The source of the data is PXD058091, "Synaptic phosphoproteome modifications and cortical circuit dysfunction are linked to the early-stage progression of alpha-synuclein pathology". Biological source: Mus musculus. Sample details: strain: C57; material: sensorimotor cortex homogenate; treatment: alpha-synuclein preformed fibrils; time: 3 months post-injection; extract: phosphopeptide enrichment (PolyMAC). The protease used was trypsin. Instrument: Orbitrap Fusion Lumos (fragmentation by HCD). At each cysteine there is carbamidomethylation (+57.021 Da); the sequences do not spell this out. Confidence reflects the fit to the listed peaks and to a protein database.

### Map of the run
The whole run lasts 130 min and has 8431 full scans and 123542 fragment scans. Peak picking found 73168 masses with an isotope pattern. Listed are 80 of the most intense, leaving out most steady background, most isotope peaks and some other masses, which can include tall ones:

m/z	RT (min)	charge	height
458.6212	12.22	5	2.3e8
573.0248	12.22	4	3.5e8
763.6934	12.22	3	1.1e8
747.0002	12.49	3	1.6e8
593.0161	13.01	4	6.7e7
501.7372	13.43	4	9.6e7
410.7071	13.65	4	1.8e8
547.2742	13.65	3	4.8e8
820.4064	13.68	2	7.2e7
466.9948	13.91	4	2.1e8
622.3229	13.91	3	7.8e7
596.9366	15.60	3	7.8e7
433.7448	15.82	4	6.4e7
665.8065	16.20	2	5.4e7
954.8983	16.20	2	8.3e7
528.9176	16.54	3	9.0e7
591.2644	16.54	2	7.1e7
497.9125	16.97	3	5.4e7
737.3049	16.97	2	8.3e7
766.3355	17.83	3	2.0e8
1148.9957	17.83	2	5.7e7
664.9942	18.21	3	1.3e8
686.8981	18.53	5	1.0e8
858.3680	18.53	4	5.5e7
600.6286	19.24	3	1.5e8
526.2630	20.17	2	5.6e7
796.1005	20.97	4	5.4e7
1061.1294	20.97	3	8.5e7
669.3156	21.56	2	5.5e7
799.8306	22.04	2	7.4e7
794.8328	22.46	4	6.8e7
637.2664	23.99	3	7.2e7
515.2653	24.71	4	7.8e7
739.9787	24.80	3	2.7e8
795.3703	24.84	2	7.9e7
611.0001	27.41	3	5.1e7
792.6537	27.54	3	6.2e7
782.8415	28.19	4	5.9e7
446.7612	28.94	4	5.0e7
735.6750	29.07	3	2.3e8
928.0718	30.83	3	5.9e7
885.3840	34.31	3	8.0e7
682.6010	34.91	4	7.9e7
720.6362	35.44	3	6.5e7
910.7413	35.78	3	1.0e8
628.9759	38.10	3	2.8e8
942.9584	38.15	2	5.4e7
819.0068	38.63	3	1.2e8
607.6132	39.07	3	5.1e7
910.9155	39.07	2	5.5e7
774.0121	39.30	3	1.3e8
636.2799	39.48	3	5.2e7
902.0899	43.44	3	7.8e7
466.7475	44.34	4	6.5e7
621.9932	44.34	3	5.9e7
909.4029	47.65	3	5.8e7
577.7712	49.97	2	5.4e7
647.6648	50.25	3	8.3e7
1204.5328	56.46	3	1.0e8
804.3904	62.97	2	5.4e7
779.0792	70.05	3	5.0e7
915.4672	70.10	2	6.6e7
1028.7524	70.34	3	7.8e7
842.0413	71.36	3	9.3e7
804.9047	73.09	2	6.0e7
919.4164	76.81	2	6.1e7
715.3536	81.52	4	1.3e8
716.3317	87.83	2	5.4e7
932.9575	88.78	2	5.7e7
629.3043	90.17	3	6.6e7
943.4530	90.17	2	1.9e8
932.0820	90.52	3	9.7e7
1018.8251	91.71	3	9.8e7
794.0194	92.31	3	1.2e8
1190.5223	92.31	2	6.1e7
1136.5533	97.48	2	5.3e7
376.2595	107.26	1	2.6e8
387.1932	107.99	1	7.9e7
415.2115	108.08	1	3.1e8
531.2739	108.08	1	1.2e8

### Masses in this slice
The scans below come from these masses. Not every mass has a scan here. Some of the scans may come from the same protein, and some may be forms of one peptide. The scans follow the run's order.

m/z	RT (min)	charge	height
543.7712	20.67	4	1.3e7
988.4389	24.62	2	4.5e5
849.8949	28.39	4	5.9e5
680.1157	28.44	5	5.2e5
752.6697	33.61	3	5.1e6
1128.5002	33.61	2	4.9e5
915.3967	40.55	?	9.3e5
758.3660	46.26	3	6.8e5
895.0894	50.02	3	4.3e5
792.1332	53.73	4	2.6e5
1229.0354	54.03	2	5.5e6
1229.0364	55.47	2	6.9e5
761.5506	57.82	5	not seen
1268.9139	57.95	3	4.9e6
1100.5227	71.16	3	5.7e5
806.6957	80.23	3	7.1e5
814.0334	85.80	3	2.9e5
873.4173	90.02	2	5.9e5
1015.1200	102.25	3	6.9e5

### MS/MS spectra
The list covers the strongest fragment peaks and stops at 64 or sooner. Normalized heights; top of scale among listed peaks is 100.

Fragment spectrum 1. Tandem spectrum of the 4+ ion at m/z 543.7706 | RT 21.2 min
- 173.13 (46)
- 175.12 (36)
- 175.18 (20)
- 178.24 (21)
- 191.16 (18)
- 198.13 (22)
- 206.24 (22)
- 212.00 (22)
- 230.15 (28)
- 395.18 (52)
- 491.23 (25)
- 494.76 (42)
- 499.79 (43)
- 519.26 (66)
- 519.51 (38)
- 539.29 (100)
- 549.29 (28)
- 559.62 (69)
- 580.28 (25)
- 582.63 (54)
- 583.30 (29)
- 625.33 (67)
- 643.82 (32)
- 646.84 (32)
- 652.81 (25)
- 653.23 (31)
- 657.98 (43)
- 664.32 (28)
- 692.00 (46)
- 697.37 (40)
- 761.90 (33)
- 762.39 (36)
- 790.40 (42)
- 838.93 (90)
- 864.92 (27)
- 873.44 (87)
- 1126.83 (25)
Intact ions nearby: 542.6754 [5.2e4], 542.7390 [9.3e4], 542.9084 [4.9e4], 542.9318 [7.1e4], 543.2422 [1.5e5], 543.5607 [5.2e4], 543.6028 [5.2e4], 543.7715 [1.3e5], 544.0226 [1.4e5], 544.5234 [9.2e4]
Ion assignments: [(175.12, "y1 +R"), (580.28, "y6"), (539.29, "y10 2+"), (646.84, "y12 2+ +SK"), (697.37, "y13 2+ +T"), (761.90, "y14 2+ +E"), (790.40, "y15 2+ +G"), (838.93, "y16 2+ +P"), (559.62, "y16 3+"), (657.98, "y18 3+ +KS[Phospho]"), (873.44, "y17-H3PO4 2+"), (173.13, "a2"), (230.15, "int TK")]
Call: VTKS[Phospho]PGETSKPRPFAGGGYR
Reliability: 0.90
Runners-up: VT[Phospho]KSPGETSKPRPFAGGGYR (0.05)
Too few site-determining ions to place the modification firmly.
From: NSFL1 cofactor p47 (Nsfl1c, Q9CZ44)

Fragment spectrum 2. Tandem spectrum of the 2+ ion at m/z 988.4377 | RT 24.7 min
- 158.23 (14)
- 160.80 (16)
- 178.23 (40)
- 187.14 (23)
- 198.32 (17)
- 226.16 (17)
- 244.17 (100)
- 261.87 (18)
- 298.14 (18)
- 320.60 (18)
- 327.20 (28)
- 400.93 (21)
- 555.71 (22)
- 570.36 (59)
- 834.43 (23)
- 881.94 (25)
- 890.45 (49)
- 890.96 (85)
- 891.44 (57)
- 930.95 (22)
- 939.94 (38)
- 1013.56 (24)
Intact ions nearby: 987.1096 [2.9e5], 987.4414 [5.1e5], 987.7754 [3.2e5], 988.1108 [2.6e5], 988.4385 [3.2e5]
Ion assignments: [(244.17, "y2 +PK"), (570.36, "y5 +PTK"), (1013.56, "y9"), (226.16, "y2-H2O"), (187.14, "a2"), (327.20, "int KPT")]
Call: LTLS[Phospho]DGES[Phospho]GEEKPTKPK
Reliability: 0.30
Runners-up: LT[Phospho]LSDGES[Phospho]GEEKPTKPK (0.15); LT[Phospho]LS[Phospho]DGESGEEKPTKPK (0.15)
Too few site-determining ions to place the modification firmly.
From: Transcriptional regulator ATRX (Atrx, Q61687), if the peptide is right

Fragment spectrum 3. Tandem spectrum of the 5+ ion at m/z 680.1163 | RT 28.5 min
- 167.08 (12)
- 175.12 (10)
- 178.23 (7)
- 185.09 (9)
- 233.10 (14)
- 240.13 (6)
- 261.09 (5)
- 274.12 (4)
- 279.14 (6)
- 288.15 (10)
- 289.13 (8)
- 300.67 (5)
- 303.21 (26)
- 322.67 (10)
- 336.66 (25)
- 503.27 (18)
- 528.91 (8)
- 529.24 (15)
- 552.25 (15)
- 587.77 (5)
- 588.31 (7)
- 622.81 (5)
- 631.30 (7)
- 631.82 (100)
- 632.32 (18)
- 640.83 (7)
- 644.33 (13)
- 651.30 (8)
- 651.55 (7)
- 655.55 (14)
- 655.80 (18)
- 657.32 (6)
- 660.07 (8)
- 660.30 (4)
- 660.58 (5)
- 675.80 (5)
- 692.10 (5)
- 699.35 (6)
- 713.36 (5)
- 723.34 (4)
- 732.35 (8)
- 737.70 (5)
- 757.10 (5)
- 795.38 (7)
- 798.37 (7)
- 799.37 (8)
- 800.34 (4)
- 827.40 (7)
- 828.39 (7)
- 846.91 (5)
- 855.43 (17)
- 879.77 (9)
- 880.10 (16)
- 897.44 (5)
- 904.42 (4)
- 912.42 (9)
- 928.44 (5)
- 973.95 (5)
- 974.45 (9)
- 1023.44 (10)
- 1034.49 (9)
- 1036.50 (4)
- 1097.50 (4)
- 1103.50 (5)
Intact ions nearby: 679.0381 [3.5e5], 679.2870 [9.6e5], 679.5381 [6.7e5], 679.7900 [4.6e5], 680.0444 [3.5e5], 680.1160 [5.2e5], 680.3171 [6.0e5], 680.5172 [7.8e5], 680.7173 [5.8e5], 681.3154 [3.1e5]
Ion assignments: [(175.12, "y1 +R"), (303.21, "y2 +K"), (644.33, "y5 +PED"), (322.67, "y5 2+"), (904.42, "y15 2+"), (912.42, "y25 3+"), (261.09, "b2 +EM"), (795.38, "b15 2+"), (713.36, "y6-H3PO4"), (827.40, "y7-H3PO4"), (855.43, "y15-H3PO4 2+"), (798.37, "b7-H2O"), (897.44, "b8-H2O"), (928.44, "b18-NH3 2+"), (233.10, "a2")]
Call: EMLCKPGVSSDGAEKPSVKEENVNS[Phospho]PEDKR
Reliability: 0.90
Runners-up: none in contention
From: Transcriptional regulator ATRX (Atrx, Q61687)

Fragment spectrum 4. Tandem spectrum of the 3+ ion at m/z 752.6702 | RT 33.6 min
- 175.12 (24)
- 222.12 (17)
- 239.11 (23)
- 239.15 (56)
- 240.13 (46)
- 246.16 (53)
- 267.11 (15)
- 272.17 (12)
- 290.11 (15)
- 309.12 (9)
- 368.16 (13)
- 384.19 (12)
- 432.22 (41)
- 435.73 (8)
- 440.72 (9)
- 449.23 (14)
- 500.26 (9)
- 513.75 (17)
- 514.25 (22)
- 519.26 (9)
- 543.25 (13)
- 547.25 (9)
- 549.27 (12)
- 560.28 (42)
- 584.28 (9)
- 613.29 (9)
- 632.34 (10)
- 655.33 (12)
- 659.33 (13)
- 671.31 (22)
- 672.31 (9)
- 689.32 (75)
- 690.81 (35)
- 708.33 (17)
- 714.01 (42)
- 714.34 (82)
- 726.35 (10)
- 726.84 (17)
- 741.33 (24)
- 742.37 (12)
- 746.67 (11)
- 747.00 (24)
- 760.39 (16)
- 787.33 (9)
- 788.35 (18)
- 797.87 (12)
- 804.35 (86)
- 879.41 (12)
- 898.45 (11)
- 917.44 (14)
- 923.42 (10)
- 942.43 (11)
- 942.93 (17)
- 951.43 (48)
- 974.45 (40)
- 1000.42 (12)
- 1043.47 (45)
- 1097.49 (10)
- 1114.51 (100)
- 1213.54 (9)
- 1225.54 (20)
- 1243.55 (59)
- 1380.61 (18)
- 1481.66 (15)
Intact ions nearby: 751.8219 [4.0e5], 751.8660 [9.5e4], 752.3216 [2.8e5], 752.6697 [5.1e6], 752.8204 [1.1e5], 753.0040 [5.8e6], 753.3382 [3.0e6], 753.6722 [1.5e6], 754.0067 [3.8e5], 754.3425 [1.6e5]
Ion assignments: [(175.12, "y1 +R"), (246.16, "y2 +A"), (432.22, "y4 +GE"), (560.28, "y5 +Q"), (689.32, "y6 +E"), (804.35, "y7 +D"), (917.44, "y8 +L"), (974.45, "y9 +G"), (1000.42, "y18 2+"), (543.25, "y5-NH3"), (671.31, "y6-H2O"), (1043.47, "y10-H3PO4"), (1114.51, "y11-H3PO4"), (1243.55, "y12-H3PO4"), (1380.61, "y13-H3PO4"), (690.81, "y13-H3PO4 2+"), (1481.66, "y14-H3PO4"), (741.33, "y14-H3PO4 2+"), (797.87, "y15-H3PO4 2+"), (879.41, "y16-H3PO4 2+"), (951.43, "y18-H3PO4 2+"), (239.15, "b2-H2O"), (240.13, "b2-NH3"), (384.19, "b4-NH3"), (547.25, "b5-NH3"), (760.39, "b7-H2O"), (898.45, "b8-NH3"), (449.23, "b8-H2O 2+"), (513.75, "b9-H2O 2+"), (514.25, "b9-NH3 2+"), (549.27, "b10-H2O 2+"), (746.67, "parent-H2O 3+"), (747.00, "parent-NH3 3+"), (239.11, "int TH"), (267.11, "int HE"), (368.16, "int THE")]
Call: QKGSYLTHEAS[Phospho]GLDEQGEAR
Reliability: 0.98
Runners-up: none in contention
From: Cell adhesion molecule 4 (Cadm4, Q8R464)

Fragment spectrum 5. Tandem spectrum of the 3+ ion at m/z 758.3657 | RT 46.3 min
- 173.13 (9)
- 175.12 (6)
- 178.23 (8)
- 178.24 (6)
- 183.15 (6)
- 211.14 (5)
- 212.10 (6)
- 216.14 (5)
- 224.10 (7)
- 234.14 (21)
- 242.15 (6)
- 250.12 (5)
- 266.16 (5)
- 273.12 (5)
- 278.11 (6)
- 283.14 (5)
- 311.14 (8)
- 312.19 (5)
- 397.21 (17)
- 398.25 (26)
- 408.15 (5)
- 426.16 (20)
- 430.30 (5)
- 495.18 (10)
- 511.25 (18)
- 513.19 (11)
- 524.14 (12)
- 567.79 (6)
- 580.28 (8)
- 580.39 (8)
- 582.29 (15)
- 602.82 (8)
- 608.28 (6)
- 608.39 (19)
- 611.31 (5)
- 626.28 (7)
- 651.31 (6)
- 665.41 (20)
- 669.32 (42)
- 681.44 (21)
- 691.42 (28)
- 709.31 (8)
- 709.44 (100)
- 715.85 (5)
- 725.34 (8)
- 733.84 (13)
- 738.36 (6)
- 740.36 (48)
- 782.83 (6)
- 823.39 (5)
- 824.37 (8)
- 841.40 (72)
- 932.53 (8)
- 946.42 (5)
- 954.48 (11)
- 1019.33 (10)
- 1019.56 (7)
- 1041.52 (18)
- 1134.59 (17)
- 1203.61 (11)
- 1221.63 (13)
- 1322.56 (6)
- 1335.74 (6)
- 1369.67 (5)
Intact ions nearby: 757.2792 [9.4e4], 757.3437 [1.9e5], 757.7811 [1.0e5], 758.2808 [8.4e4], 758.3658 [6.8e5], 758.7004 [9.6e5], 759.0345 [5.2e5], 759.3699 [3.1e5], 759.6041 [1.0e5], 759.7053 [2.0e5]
Ion assignments: [(234.14, "y2 +SK"), (397.21, "y3 +Y"), (511.25, "y4 +N"), (582.29, "y5 +A"), (669.32, "y6 +S"), (740.36, "y7 +A"), (841.40, "y8 +T"), (954.48, "y9 +L"), (1041.52, "y10 +S"), (782.83, "y15 2+"), (242.15, "b2 +LQ"), (398.25, "b3 +R"), (608.39, "b5 +PL"), (709.44, "b6 +T"), (216.14, "y2-H2O"), (651.31, "y6-H2O"), (823.39, "y8-H2O"), (824.37, "y8-NH3"), (733.84, "y15-H3PO4 2+"), (691.42, "b6-H2O"), (932.53, "b9-H3PO4"), (1019.56, "b10-H3PO4"), (1134.59, "b11-H3PO4"), (608.28, "b11-NH3 2+"), (1221.63, "b12-H3PO4"), (580.39, "a5"), (681.44, "a6"), (183.15, "int PL-CO"), (211.14, "int PL"), (250.12, "int NY-CO"), (273.12, "int SAN"), (278.11, "int NY"), (312.19, "int PLT"), (524.14, "int PGS[Phospho]SD")]
Call: LQRPLTPGS[Phospho]SDSLTASANYSK
Reliability: 0.70
Runners-up: LQRPLTPGSS[Phospho]DSLTASANYSK (0.30)
Too few site-determining ions to place the modification firmly.
From: Triple functional domain protein (Trio, Q0KL02)

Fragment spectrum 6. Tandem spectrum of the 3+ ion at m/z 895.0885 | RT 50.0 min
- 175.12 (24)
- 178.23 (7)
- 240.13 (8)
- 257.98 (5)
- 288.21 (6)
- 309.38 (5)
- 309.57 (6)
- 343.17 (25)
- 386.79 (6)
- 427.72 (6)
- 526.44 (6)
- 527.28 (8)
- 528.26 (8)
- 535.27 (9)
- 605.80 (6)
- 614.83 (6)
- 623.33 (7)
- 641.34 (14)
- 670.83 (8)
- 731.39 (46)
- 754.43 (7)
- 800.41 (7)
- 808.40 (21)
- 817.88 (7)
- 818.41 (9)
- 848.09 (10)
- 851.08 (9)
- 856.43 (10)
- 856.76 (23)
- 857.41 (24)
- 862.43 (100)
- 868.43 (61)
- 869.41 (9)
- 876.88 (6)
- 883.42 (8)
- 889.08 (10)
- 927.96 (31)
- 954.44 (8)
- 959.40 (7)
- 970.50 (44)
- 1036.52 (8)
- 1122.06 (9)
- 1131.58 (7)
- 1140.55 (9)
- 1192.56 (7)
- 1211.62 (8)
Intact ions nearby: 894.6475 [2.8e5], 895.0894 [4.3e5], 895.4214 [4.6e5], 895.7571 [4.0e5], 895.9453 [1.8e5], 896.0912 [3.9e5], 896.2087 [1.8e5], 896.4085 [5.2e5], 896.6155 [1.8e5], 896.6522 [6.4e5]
Ion assignments: [(175.12, "y1 +R"), (288.21, "y2 +L"), (535.27, "y4 +CS"), (731.39, "y6 +PV"), (343.17, "b3 +RAD"), (528.26, "b5 +AN"), (641.34, "b6 +L"), (754.43, "b7 +L"), (970.50, "b9 +TD"), (800.41, "y7-H3PO4"), (527.28, "y9-H3PO4 2+"), (808.40, "y15-H3PO4 2+"), (1122.06, "y21-H3PO4 2+"), (623.33, "b6-H2O"), (1211.62, "b12-H2O"), (670.83, "b13-H2O 2+"), (927.96, "b18-H3PO4 2+"), (862.43, "parent-H3PO4 3+"), (889.08, "parent-H2O 3+")]
Call: RADANLLTDTGTESSPRS[Phospho]PVCSLR
Reliability: 0.70
Runners-up: RADANLLTDTGTESS[Phospho]PRSPVCSLR (0.10)
Too few site-determining ions to place the modification firmly.
From: Exosome complex component RRP46 (Exosc5, Q9CRA8), if the peptide is right

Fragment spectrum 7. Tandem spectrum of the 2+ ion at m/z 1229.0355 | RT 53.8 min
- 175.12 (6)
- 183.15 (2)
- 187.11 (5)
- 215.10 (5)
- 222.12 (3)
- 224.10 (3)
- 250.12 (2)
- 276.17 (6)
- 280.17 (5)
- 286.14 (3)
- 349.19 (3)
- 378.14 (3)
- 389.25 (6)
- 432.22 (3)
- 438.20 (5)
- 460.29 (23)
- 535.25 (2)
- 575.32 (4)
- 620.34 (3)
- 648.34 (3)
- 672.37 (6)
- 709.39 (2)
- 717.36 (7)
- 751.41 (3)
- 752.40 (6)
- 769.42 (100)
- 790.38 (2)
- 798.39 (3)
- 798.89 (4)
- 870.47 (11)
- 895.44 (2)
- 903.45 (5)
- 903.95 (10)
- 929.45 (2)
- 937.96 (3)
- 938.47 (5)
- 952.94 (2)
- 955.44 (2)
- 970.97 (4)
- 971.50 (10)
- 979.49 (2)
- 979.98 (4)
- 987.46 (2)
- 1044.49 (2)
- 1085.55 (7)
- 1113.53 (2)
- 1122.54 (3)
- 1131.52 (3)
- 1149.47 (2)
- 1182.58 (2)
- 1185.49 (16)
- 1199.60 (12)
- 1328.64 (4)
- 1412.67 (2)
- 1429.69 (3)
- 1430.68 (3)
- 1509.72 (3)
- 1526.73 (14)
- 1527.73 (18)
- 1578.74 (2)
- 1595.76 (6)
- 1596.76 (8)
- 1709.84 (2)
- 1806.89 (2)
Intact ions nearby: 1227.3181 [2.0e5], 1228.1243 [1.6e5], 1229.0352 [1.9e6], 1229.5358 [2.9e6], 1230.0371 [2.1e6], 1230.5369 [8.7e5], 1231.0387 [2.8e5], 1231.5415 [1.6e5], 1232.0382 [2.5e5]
Ion assignments: [(175.12, "y1 +R"), (276.17, "y2 +T"), (389.25, "y3 +L"), (460.29, "y4 +A"), (575.32, "y5 +D"), (672.37, "y6 +P"), (769.42, "y7 +P"), (870.47, "y8 +T"), (971.50, "y9 +T"), (1085.55, "y10 +N"), (1199.60, "y11 +N"), (1328.64, "y12 +E"), (1429.69, "y13 +T"), (1526.73, "y14 +P"), (215.10, "b2 +DV"), (286.14, "b3 +A"), (751.41, "y7-H2O"), (752.40, "y7-NH3"), (1182.58, "y11-NH3"), (1412.67, "y13-NH3"), (1509.72, "y14-NH3"), (1595.76, "y15-H3PO4"), (798.39, "y15-H3PO4 2+"), (903.45, "y17-H3PO4 2+"), (1122.54, "y21-H3PO4 2+"), (187.11, "a2"), (378.14, "int S[Phospho]PI"), (798.89, "y15-H3PO4 2+ isotope"), (1430.68, "y13 isotope"), (1527.73, "y14 isotope"), (1596.76, "y15-H3PO4 isotope")]
Call: DVATS[Phospho]PIS[Phospho]PTENNTTPPDALTR
Reliability: 0.70
Runners-up: DVAT[Phospho]SPIS[Phospho]PTENNTTPPDALTR (0.25)
Too few site-determining ions to place the modification firmly.
From: Serine/threonine-protein kinase PAK 1 (Pak1, O88643)

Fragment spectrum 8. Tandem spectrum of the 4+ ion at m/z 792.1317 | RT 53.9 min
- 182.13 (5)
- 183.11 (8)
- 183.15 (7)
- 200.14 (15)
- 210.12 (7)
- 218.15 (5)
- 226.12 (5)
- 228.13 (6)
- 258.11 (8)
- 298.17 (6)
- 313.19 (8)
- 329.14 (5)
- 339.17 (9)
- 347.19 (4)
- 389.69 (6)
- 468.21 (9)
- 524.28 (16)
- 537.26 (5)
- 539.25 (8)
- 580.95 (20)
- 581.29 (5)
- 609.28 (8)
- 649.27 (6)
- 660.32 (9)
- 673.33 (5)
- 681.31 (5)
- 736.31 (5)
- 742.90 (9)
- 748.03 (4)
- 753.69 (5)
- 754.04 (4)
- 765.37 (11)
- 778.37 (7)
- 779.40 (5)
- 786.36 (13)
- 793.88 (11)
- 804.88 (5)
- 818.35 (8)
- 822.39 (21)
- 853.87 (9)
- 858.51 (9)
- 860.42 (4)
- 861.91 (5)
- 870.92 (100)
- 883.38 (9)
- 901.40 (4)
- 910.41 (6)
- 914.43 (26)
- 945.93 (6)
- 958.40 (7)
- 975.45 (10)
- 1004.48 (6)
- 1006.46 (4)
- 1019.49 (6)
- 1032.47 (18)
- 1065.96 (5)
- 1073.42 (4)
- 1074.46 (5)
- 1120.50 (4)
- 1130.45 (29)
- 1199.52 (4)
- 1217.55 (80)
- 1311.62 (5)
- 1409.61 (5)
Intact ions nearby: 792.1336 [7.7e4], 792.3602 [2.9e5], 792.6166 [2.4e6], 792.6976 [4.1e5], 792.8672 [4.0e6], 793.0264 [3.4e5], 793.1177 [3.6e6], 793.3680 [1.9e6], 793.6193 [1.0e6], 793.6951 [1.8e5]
Ion assignments: [(468.21, "y7 2+"), (1120.50, "y10 +AGG"), (1217.55, "y11 +P"), (609.28, "y11 2+"), (673.33, "y12 2+ +K"), (1199.52, "y11-H2O")]
Call: [Gln->pyro-Glu]-QLEEAQQRIQGANLEEKPAGGADEWQMR
Reliability: 0.60
Runners-up: none in contention
From: Myosin XVIIIb (Myo18b, E9PV66), if the peptide is right

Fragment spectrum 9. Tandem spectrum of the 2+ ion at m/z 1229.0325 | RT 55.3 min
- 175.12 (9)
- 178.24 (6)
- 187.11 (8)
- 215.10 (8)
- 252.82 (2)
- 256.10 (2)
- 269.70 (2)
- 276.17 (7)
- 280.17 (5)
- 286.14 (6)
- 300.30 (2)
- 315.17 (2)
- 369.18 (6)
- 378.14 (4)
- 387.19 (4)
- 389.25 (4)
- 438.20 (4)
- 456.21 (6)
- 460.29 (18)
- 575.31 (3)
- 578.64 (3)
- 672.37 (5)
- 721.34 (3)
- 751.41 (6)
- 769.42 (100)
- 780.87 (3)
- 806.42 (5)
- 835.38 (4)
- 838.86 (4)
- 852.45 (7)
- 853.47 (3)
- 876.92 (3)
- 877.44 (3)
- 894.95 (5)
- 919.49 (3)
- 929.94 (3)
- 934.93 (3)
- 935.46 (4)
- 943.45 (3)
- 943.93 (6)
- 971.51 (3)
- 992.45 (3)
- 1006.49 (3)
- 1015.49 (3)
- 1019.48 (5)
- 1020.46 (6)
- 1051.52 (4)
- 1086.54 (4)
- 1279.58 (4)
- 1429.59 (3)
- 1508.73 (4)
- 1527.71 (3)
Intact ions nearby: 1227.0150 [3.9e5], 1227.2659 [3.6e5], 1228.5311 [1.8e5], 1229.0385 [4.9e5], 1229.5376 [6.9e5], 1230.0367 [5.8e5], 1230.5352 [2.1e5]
Ion assignments: [(175.12, "y1 +R"), (276.17, "y2 +T"), (389.25, "y3 +L"), (460.29, "y4 +A"), (575.31, "y5 +D"), (672.37, "y6 +P"), (769.42, "y7 +P"), (1279.58, "y11"), (215.10, "b2 +DV"), (286.14, "b3 +A"), (387.19, "b4 +T"), (751.41, "y7-H2O"), (852.45, "y8-H3PO4"), (1508.73, "y14-H3PO4"), (943.45, "y17-H3PO4 2+"), (369.18, "b4-H2O"), (456.21, "b5-H2O"), (187.11, "a2"), (378.14, "int PIS[Phospho]")]
Call: DVATSPIS[Phospho]PTENNTT[Phospho]PPDALTR
Reliability: 0.45
Runners-up: DVATS[Phospho]PISPTENNTT[Phospho]PPDALTR (0.35); DVATS[Phospho]PIS[Phospho]PTENNTTPPDALTR (0.05)
Too few site-determining ions to place the modification firmly.
From: Serine/threonine-protein kinase PAK 1 (Pak1, O88643)

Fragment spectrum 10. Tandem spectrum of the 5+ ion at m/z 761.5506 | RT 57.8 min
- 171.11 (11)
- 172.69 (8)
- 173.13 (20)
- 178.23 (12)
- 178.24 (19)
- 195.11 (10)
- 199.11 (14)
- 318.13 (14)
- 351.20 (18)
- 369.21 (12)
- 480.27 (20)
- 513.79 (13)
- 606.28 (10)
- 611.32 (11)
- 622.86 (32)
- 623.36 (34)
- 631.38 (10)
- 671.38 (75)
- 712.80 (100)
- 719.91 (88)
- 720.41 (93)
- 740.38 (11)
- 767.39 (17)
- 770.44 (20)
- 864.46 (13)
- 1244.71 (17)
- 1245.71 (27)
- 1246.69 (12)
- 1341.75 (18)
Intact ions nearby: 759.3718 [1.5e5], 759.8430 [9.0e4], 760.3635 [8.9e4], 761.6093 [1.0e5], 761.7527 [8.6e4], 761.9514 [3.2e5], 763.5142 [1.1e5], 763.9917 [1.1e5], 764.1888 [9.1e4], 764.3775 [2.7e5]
Ion assignments: [(611.32, "y5"), (864.46, "y7 +PR"), (1244.71, "y11"), (622.86, "y11 2+"), (1341.75, "y12 +P"), (671.38, "y12 2+"), (719.91, "y13 2+ +P"), (480.27, "y13 3+"), (770.44, "y14 2+ +T"), (767.39, "b8-H3PO4"), (173.13, "a2"), (171.11, "int AV"), (195.11, "int PP"), (199.11, "int TP"), (623.36, "y11 2+ isotope"), (720.41, "y13 2+ isotope")]
Call: TVSET[Phospho]PAVPPVSEDEDDDDDATPPPVIAPRPEHTK
Reliability: 0.25
Runners-up: TVS[Phospho]ETPAVPPVSEDEDDDDDATPPPVIAPRPEHTK (0.15); T[Phospho]VSETPAVPPVSEDEDDDDDATPPPVIAPRPEHTK (0.15)
Too few site-determining ions to place the modification firmly.
From: a variant or close relative of Serine/threonine-protein kinase PAK 1 (Pak1, O88643), if the peptide is right

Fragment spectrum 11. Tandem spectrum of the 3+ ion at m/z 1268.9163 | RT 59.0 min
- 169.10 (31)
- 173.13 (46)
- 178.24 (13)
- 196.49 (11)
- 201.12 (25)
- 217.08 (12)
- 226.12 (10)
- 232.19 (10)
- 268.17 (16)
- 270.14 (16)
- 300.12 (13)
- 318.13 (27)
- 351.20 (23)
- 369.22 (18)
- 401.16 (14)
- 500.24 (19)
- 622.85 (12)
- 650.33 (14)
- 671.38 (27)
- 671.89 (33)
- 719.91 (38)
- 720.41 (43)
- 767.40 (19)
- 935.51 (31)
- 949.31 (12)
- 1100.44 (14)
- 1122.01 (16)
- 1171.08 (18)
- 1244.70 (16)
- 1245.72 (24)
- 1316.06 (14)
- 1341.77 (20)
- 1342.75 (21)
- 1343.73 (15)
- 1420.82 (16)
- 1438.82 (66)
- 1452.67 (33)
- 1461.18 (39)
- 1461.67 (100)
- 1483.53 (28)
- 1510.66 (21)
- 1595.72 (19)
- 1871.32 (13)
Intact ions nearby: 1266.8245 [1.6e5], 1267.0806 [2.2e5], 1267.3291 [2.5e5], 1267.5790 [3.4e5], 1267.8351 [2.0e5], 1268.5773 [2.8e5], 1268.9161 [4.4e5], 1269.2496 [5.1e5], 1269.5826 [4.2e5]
Ion assignments: [(767.40, "y6"), (935.51, "y8 +AP"), (1244.70, "y11 +PVI"), (1341.77, "y12 +P"), (671.38, "y12 2+"), (1438.82, "y13 +P"), (719.91, "y13 2+"), (201.12, "b2 +TV"), (1420.82, "y13-H2O"), (1461.18, "y27-H3PO4 2+"), (270.14, "b3-H2O"), (500.24, "b5-H2O"), (173.13, "a2"), (268.17, "int PAV"), (300.12, "int SET-H2O"), (318.13, "int SET"), (671.89, "y12 2+ isotope"), (720.41, "y13 2+ isotope"), (1461.67, "y27-H3PO4 2+ isotope")]
Call: TVSETPAVPPVS[Phospho]EDEDDDDDATPPPVIAPRPEHTK picked at isotope +1
Reliability: 0.35
Runners-up: TVSETPAVPPVSEDEDDDDDAT[Phospho]PPPVIAPRPEHTK picked at isotope +1 (0.20)
Too few site-determining ions to place the modification firmly.
From: a variant or close relative of Serine/threonine-protein kinase PAK 1 (Pak1, O88643), if the peptide is right

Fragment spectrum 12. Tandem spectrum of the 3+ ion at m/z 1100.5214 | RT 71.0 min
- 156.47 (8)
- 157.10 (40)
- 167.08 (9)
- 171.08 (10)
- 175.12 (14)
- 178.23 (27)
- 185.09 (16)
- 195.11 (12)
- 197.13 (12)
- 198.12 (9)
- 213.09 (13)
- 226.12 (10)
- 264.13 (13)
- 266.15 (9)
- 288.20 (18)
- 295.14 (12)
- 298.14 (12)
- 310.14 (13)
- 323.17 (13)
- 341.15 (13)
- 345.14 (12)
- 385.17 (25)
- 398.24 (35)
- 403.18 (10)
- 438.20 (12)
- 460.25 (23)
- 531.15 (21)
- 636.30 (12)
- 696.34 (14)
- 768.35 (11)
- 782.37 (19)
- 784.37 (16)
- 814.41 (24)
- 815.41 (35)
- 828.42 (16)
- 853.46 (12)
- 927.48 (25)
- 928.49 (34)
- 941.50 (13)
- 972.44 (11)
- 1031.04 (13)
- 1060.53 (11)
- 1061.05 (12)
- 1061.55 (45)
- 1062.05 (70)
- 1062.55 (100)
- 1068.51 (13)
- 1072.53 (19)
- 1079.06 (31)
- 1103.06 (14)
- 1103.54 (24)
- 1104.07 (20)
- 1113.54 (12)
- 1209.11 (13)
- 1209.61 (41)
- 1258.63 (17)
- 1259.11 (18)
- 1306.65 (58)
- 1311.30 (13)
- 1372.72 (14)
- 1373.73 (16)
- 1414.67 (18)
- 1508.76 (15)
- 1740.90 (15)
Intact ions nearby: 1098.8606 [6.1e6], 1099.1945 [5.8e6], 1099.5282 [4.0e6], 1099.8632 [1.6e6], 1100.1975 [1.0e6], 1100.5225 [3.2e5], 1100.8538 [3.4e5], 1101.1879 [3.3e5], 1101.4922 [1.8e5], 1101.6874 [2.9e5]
Ion assignments: [(398.24, "y4"), (828.42, "y9"), (941.50, "y10 +I"), (1072.53, "y11 +M"), (1209.61, "y12 +H"), (1306.65, "y13 +P"), (1079.06, "y22 2+"), (403.18, "b4"), (298.14, "b3-H2O"), (385.17, "b4-H2O"), (266.15, "int PPA")]
Call: DSLSVSSNDAS[Phospho]PPASVASLQPHMIGAQSSPGPK
Reliability: 0.55
Runners-up: DSLSVS[Phospho]SNDASPPASVASLQPHMIGAQSSPGPK (0.15); DSLSVSS[Phospho]NDASPPASVASLQPHMIGAQSSPGPK (0.15)
Too few site-determining ions to place the modification firmly.
From: Triple functional domain protein (Trio, Q0KL02)

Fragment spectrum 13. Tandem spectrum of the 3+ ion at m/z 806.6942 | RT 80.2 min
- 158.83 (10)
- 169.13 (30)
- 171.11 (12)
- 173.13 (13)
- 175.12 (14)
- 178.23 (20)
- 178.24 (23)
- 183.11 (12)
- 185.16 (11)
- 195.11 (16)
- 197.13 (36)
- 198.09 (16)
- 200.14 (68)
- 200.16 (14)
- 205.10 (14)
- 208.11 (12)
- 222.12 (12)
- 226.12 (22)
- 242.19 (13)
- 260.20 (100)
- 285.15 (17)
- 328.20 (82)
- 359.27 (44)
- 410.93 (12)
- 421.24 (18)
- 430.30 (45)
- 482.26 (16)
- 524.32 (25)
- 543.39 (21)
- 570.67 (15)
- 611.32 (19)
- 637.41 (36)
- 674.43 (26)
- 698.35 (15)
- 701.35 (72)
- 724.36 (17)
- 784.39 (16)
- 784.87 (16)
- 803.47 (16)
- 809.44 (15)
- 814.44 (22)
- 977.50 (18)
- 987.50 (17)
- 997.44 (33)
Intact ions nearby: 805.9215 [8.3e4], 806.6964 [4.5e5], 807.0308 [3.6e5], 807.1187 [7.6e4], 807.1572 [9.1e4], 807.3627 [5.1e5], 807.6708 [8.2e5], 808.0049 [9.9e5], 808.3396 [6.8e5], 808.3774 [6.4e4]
Ion assignments: [(260.20, "y2 +LK"), (359.27, "y3 +V"), (430.30, "y4 +A"), (543.39, "y5 +L"), (674.43, "y6 +M"), (803.47, "y7 +E"), (200.14, "b2 +AK"), (328.20, "b3 +Q"), (524.32, "b5 +PV"), (637.41, "b6 +I"), (242.19, "y2-H2O"), (183.11, "b2-NH3"), (169.13, "int PV-CO"), (171.11, "int IG"), (197.13, "int PV"), (226.12, "int QP"), (482.26, "int PVIGD")]
Call: AKQPVIGDQNS[Phospho]DS[Phospho]DEMLAVLK
Reliability: 0.99
Runners-up: none in contention
From: Transcriptional regulator ATRX (Atrx, Q61687)

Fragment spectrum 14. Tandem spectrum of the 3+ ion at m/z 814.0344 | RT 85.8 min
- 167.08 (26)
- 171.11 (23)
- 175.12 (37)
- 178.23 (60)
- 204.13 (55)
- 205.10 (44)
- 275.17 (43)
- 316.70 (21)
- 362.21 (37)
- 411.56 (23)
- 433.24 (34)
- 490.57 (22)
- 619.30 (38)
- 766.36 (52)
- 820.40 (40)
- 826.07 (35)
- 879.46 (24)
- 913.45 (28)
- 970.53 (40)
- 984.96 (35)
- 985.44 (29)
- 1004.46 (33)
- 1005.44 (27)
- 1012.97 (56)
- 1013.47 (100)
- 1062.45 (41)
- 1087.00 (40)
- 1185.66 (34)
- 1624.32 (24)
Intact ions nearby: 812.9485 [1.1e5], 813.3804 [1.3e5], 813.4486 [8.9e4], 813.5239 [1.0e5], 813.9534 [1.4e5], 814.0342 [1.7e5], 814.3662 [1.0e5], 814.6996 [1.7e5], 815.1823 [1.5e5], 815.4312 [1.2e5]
Ion assignments: [(204.13, "y2 +GK"), (275.17, "y3 +A"), (362.21, "y4 +S"), (433.24, "y5 +A"), (619.30, "y7 +GE"), (766.36, "y8 +F"), (879.46, "y9 +L"), (171.11, "b2 +GL"), (820.40, "y15-NH3 2+"), (1012.97, "y20-H3PO4 2+"), (1013.47, "y20-H3PO4 2+ isotope")]
Call: GLFGGS[Phospho]GQTFDREELFGEASAGK
Reliability: 0.60
Runners-up: GLFGGSGQT[Phospho]FDREELFGEASAGK (0.25)
Too few site-determining ions to place the modification firmly.
From: Syntaxin-binding protein 5-like (Stxbp5l, Q5DQR4)

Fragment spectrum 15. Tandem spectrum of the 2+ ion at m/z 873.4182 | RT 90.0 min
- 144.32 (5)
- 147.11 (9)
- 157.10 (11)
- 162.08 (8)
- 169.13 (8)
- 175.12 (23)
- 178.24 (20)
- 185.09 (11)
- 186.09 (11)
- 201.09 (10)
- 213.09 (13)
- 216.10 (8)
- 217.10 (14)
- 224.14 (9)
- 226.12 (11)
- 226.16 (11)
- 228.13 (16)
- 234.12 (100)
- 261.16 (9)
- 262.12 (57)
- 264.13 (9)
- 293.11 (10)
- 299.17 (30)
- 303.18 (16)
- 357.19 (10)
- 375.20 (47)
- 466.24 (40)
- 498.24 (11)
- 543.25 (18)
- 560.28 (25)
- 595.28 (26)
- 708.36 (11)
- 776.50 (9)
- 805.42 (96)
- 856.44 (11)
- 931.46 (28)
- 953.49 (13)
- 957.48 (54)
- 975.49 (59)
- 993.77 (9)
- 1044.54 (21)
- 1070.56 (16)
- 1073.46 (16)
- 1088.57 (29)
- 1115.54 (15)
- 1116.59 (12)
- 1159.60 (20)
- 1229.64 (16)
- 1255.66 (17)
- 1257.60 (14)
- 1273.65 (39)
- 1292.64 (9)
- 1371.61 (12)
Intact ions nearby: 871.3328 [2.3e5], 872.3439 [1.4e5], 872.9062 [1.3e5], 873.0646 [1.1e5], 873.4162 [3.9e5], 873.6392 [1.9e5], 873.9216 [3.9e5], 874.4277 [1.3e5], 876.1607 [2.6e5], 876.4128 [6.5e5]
Ion assignments: [(175.12, "y1 +R"), (303.18, "y2 +Q"), (466.24, "y3 +Y"), (595.28, "y4 +E"), (708.36, "y5 +I"), (805.42, "y6 +P"), (1073.46, "y8 +TS[Phospho]"), (262.12, "b2 +NF"), (375.20, "b3 +L"), (560.28, "b5 +NA"), (975.49, "y8-H3PO4"), (1088.57, "y9-H3PO4"), (1159.60, "y10-H3PO4"), (1273.65, "y11-H3PO4"), (357.19, "b3-H2O"), (543.25, "b5-NH3"), (234.12, "a2"), (186.09, "int NA"), (228.13, "int LN"), (261.16, "int FL"), (293.11, "int EY"), (299.17, "int LNA")]
Call: NFLNALTS[Phospho]PIEYQR
Reliability: 0.90
Runners-up: NFLNALT[Phospho]SPIEYQR (0.10)
Too few site-determining ions to place the modification firmly.
From: Triple functional domain protein (Trio, Q0KL02)

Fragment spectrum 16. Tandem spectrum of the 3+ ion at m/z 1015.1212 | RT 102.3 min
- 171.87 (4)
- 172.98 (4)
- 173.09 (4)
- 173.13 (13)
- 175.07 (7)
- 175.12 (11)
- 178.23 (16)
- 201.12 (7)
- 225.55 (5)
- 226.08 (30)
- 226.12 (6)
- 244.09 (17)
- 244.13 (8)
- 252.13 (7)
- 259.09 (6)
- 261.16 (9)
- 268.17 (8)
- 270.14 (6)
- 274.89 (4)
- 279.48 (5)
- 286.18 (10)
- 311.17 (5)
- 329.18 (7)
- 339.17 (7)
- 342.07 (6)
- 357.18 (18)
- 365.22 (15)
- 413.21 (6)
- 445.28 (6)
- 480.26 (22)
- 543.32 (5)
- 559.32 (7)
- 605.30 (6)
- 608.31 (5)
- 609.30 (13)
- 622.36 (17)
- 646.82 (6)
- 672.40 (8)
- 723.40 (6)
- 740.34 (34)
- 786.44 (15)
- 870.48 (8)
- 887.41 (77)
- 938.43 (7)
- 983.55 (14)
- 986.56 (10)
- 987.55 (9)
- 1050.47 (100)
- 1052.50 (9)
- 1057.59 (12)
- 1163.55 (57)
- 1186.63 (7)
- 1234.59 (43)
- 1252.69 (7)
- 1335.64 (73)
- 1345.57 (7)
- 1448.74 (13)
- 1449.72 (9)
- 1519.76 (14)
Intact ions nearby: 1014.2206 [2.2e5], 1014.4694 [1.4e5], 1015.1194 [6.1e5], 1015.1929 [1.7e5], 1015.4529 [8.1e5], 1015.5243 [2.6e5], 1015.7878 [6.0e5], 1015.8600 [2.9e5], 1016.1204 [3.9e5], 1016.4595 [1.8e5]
Ion assignments: [(175.12, "y1 +R"), (480.26, "y4 +SFA"), (609.30, "y5 +E"), (740.34, "y6 +M"), (887.41, "y7 +F"), (1050.47, "y8 +Y"), (1163.55, "y9 +L"), (1234.59, "y10 +A"), (1335.64, "y11 +T"), (1519.76, "y13 +AI"), (175.07, "b2 +SS"), (342.07, "b3 +S[Phospho]"), (244.09, "b3-H3PO4"), (357.18, "b4-H3PO4"), (173.09, "int TA"), (244.13, "int DK"), (268.17, "int AIT-H2O"), (286.18, "int AIT"), (329.18, "int KEA")]
Call: SSS[Phospho]ISSIDKDS[Phospho]KEAITALYFMESFAR
Reliability: 0.30
Runners-up: SSS[Phospho]ISS[Phospho]IDKDSKEAITALYFMESFAR (0.25); SSS[Phospho]IS[Phospho]SIDKDSKEAITALYFMESFAR (0.20)
Too few site-determining ions to place the modification firmly.
From: Syntaxin-binding protein 5-like (Stxbp5l, Q5DQR4), if the peptide is right
Probable second peptide in the scan: TVPPAVTGVTFLSGGQSEEEASINLNAINK (3+), giving b2 201.12, y2 261.16, y4 445.28, y6 672.40, b8 723.40, y7 786.44, y9 986.56, y10 1057.59

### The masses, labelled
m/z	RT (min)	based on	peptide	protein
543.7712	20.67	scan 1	VTKS[Phospho]PGETSKPRPFAGGGYR (site uncertain)	Nsfl1c
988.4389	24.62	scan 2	LTLS[Phospho]DGES[Phospho]GEEKPTKPK (only a guess)	Atrx, if the peptide is right
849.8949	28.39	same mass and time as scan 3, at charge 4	EMLCKPGVSSDGAEKPSVKEENVNS[Phospho]PEDKR	Atrx
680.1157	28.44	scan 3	EMLCKPGVSSDGAEKPSVKEENVNS[Phospho]PEDKR	Atrx
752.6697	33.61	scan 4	QKGSYLTHEAS[Phospho]GLDEQGEAR	Cadm4
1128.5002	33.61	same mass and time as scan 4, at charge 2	QKGSYLTHEAS[Phospho]GLDEQGEAR	Cadm4
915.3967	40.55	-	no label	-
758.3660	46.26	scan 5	LQRPLTPGS[Phospho]SDSLTASANYSK (site uncertain)	Trio
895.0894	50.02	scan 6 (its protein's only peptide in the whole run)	RADANLLTDTGTESSPRS[Phospho]PVCSLR (uncertain)	Exosc5, if the peptide is right (rests on one peptide)
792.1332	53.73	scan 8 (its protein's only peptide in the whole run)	[Gln->pyro-Glu]-QLEEAQQRIQGANLEEKPAGGADEWQMR (uncertain)	Myo18b, if the peptide is right (rests on one peptide)
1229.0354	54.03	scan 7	DVATS[Phospho]PIS[Phospho]PTENNTTPPDALTR (site uncertain)	Pak1
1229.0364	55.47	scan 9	DVATSPIS[Phospho]PTENNTT[Phospho]PPDALTR (site uncertain)	Pak1
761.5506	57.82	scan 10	TVSET[Phospho]PAVPPVSEDEDDDDDATPPPVIAPRPEHTK (only a guess)	a variant or close relative of Pak1, if the peptide is right
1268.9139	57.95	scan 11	TVSETPAVPPVS[Phospho]EDEDDDDDATPPPVIAPRPEHTK picked at isotope +1 (only a guess)	a variant or close relative of Pak1, if the peptide is right
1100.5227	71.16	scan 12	DSLSVSSNDAS[Phospho]PPASVASLQPHMIGAQSSPGPK (site uncertain)	Trio
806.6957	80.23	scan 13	AKQPVIGDQNS[Phospho]DS[Phospho]DEMLAVLK	Atrx
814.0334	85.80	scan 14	GLFGGS[Phospho]GQTFDREELFGEASAGK (site uncertain)	Stxbp5l
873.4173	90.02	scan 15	NFLNALTS[Phospho]PIEYQR (site uncertain)	Trio
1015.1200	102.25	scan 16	SSS[Phospho]ISSIDKDS[Phospho]KEAITALYFMESFAR (only a guess)	Stxbp5l, if the peptide is right

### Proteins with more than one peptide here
- Scans 3 and 13: 2 peptides of Transcriptional regulator ATRX (Atrx, Q61687). These scans cover residues 707-727 and 888-917 of its 2476 residues. Scan 2 may belong here too.
- Scans 5, 12 and 15: 3 peptides of Triple functional domain protein (Trio, Q0KL02). These scans cover residues 512-532, 1735-1767 and 2275-2288 of its 3102 residues.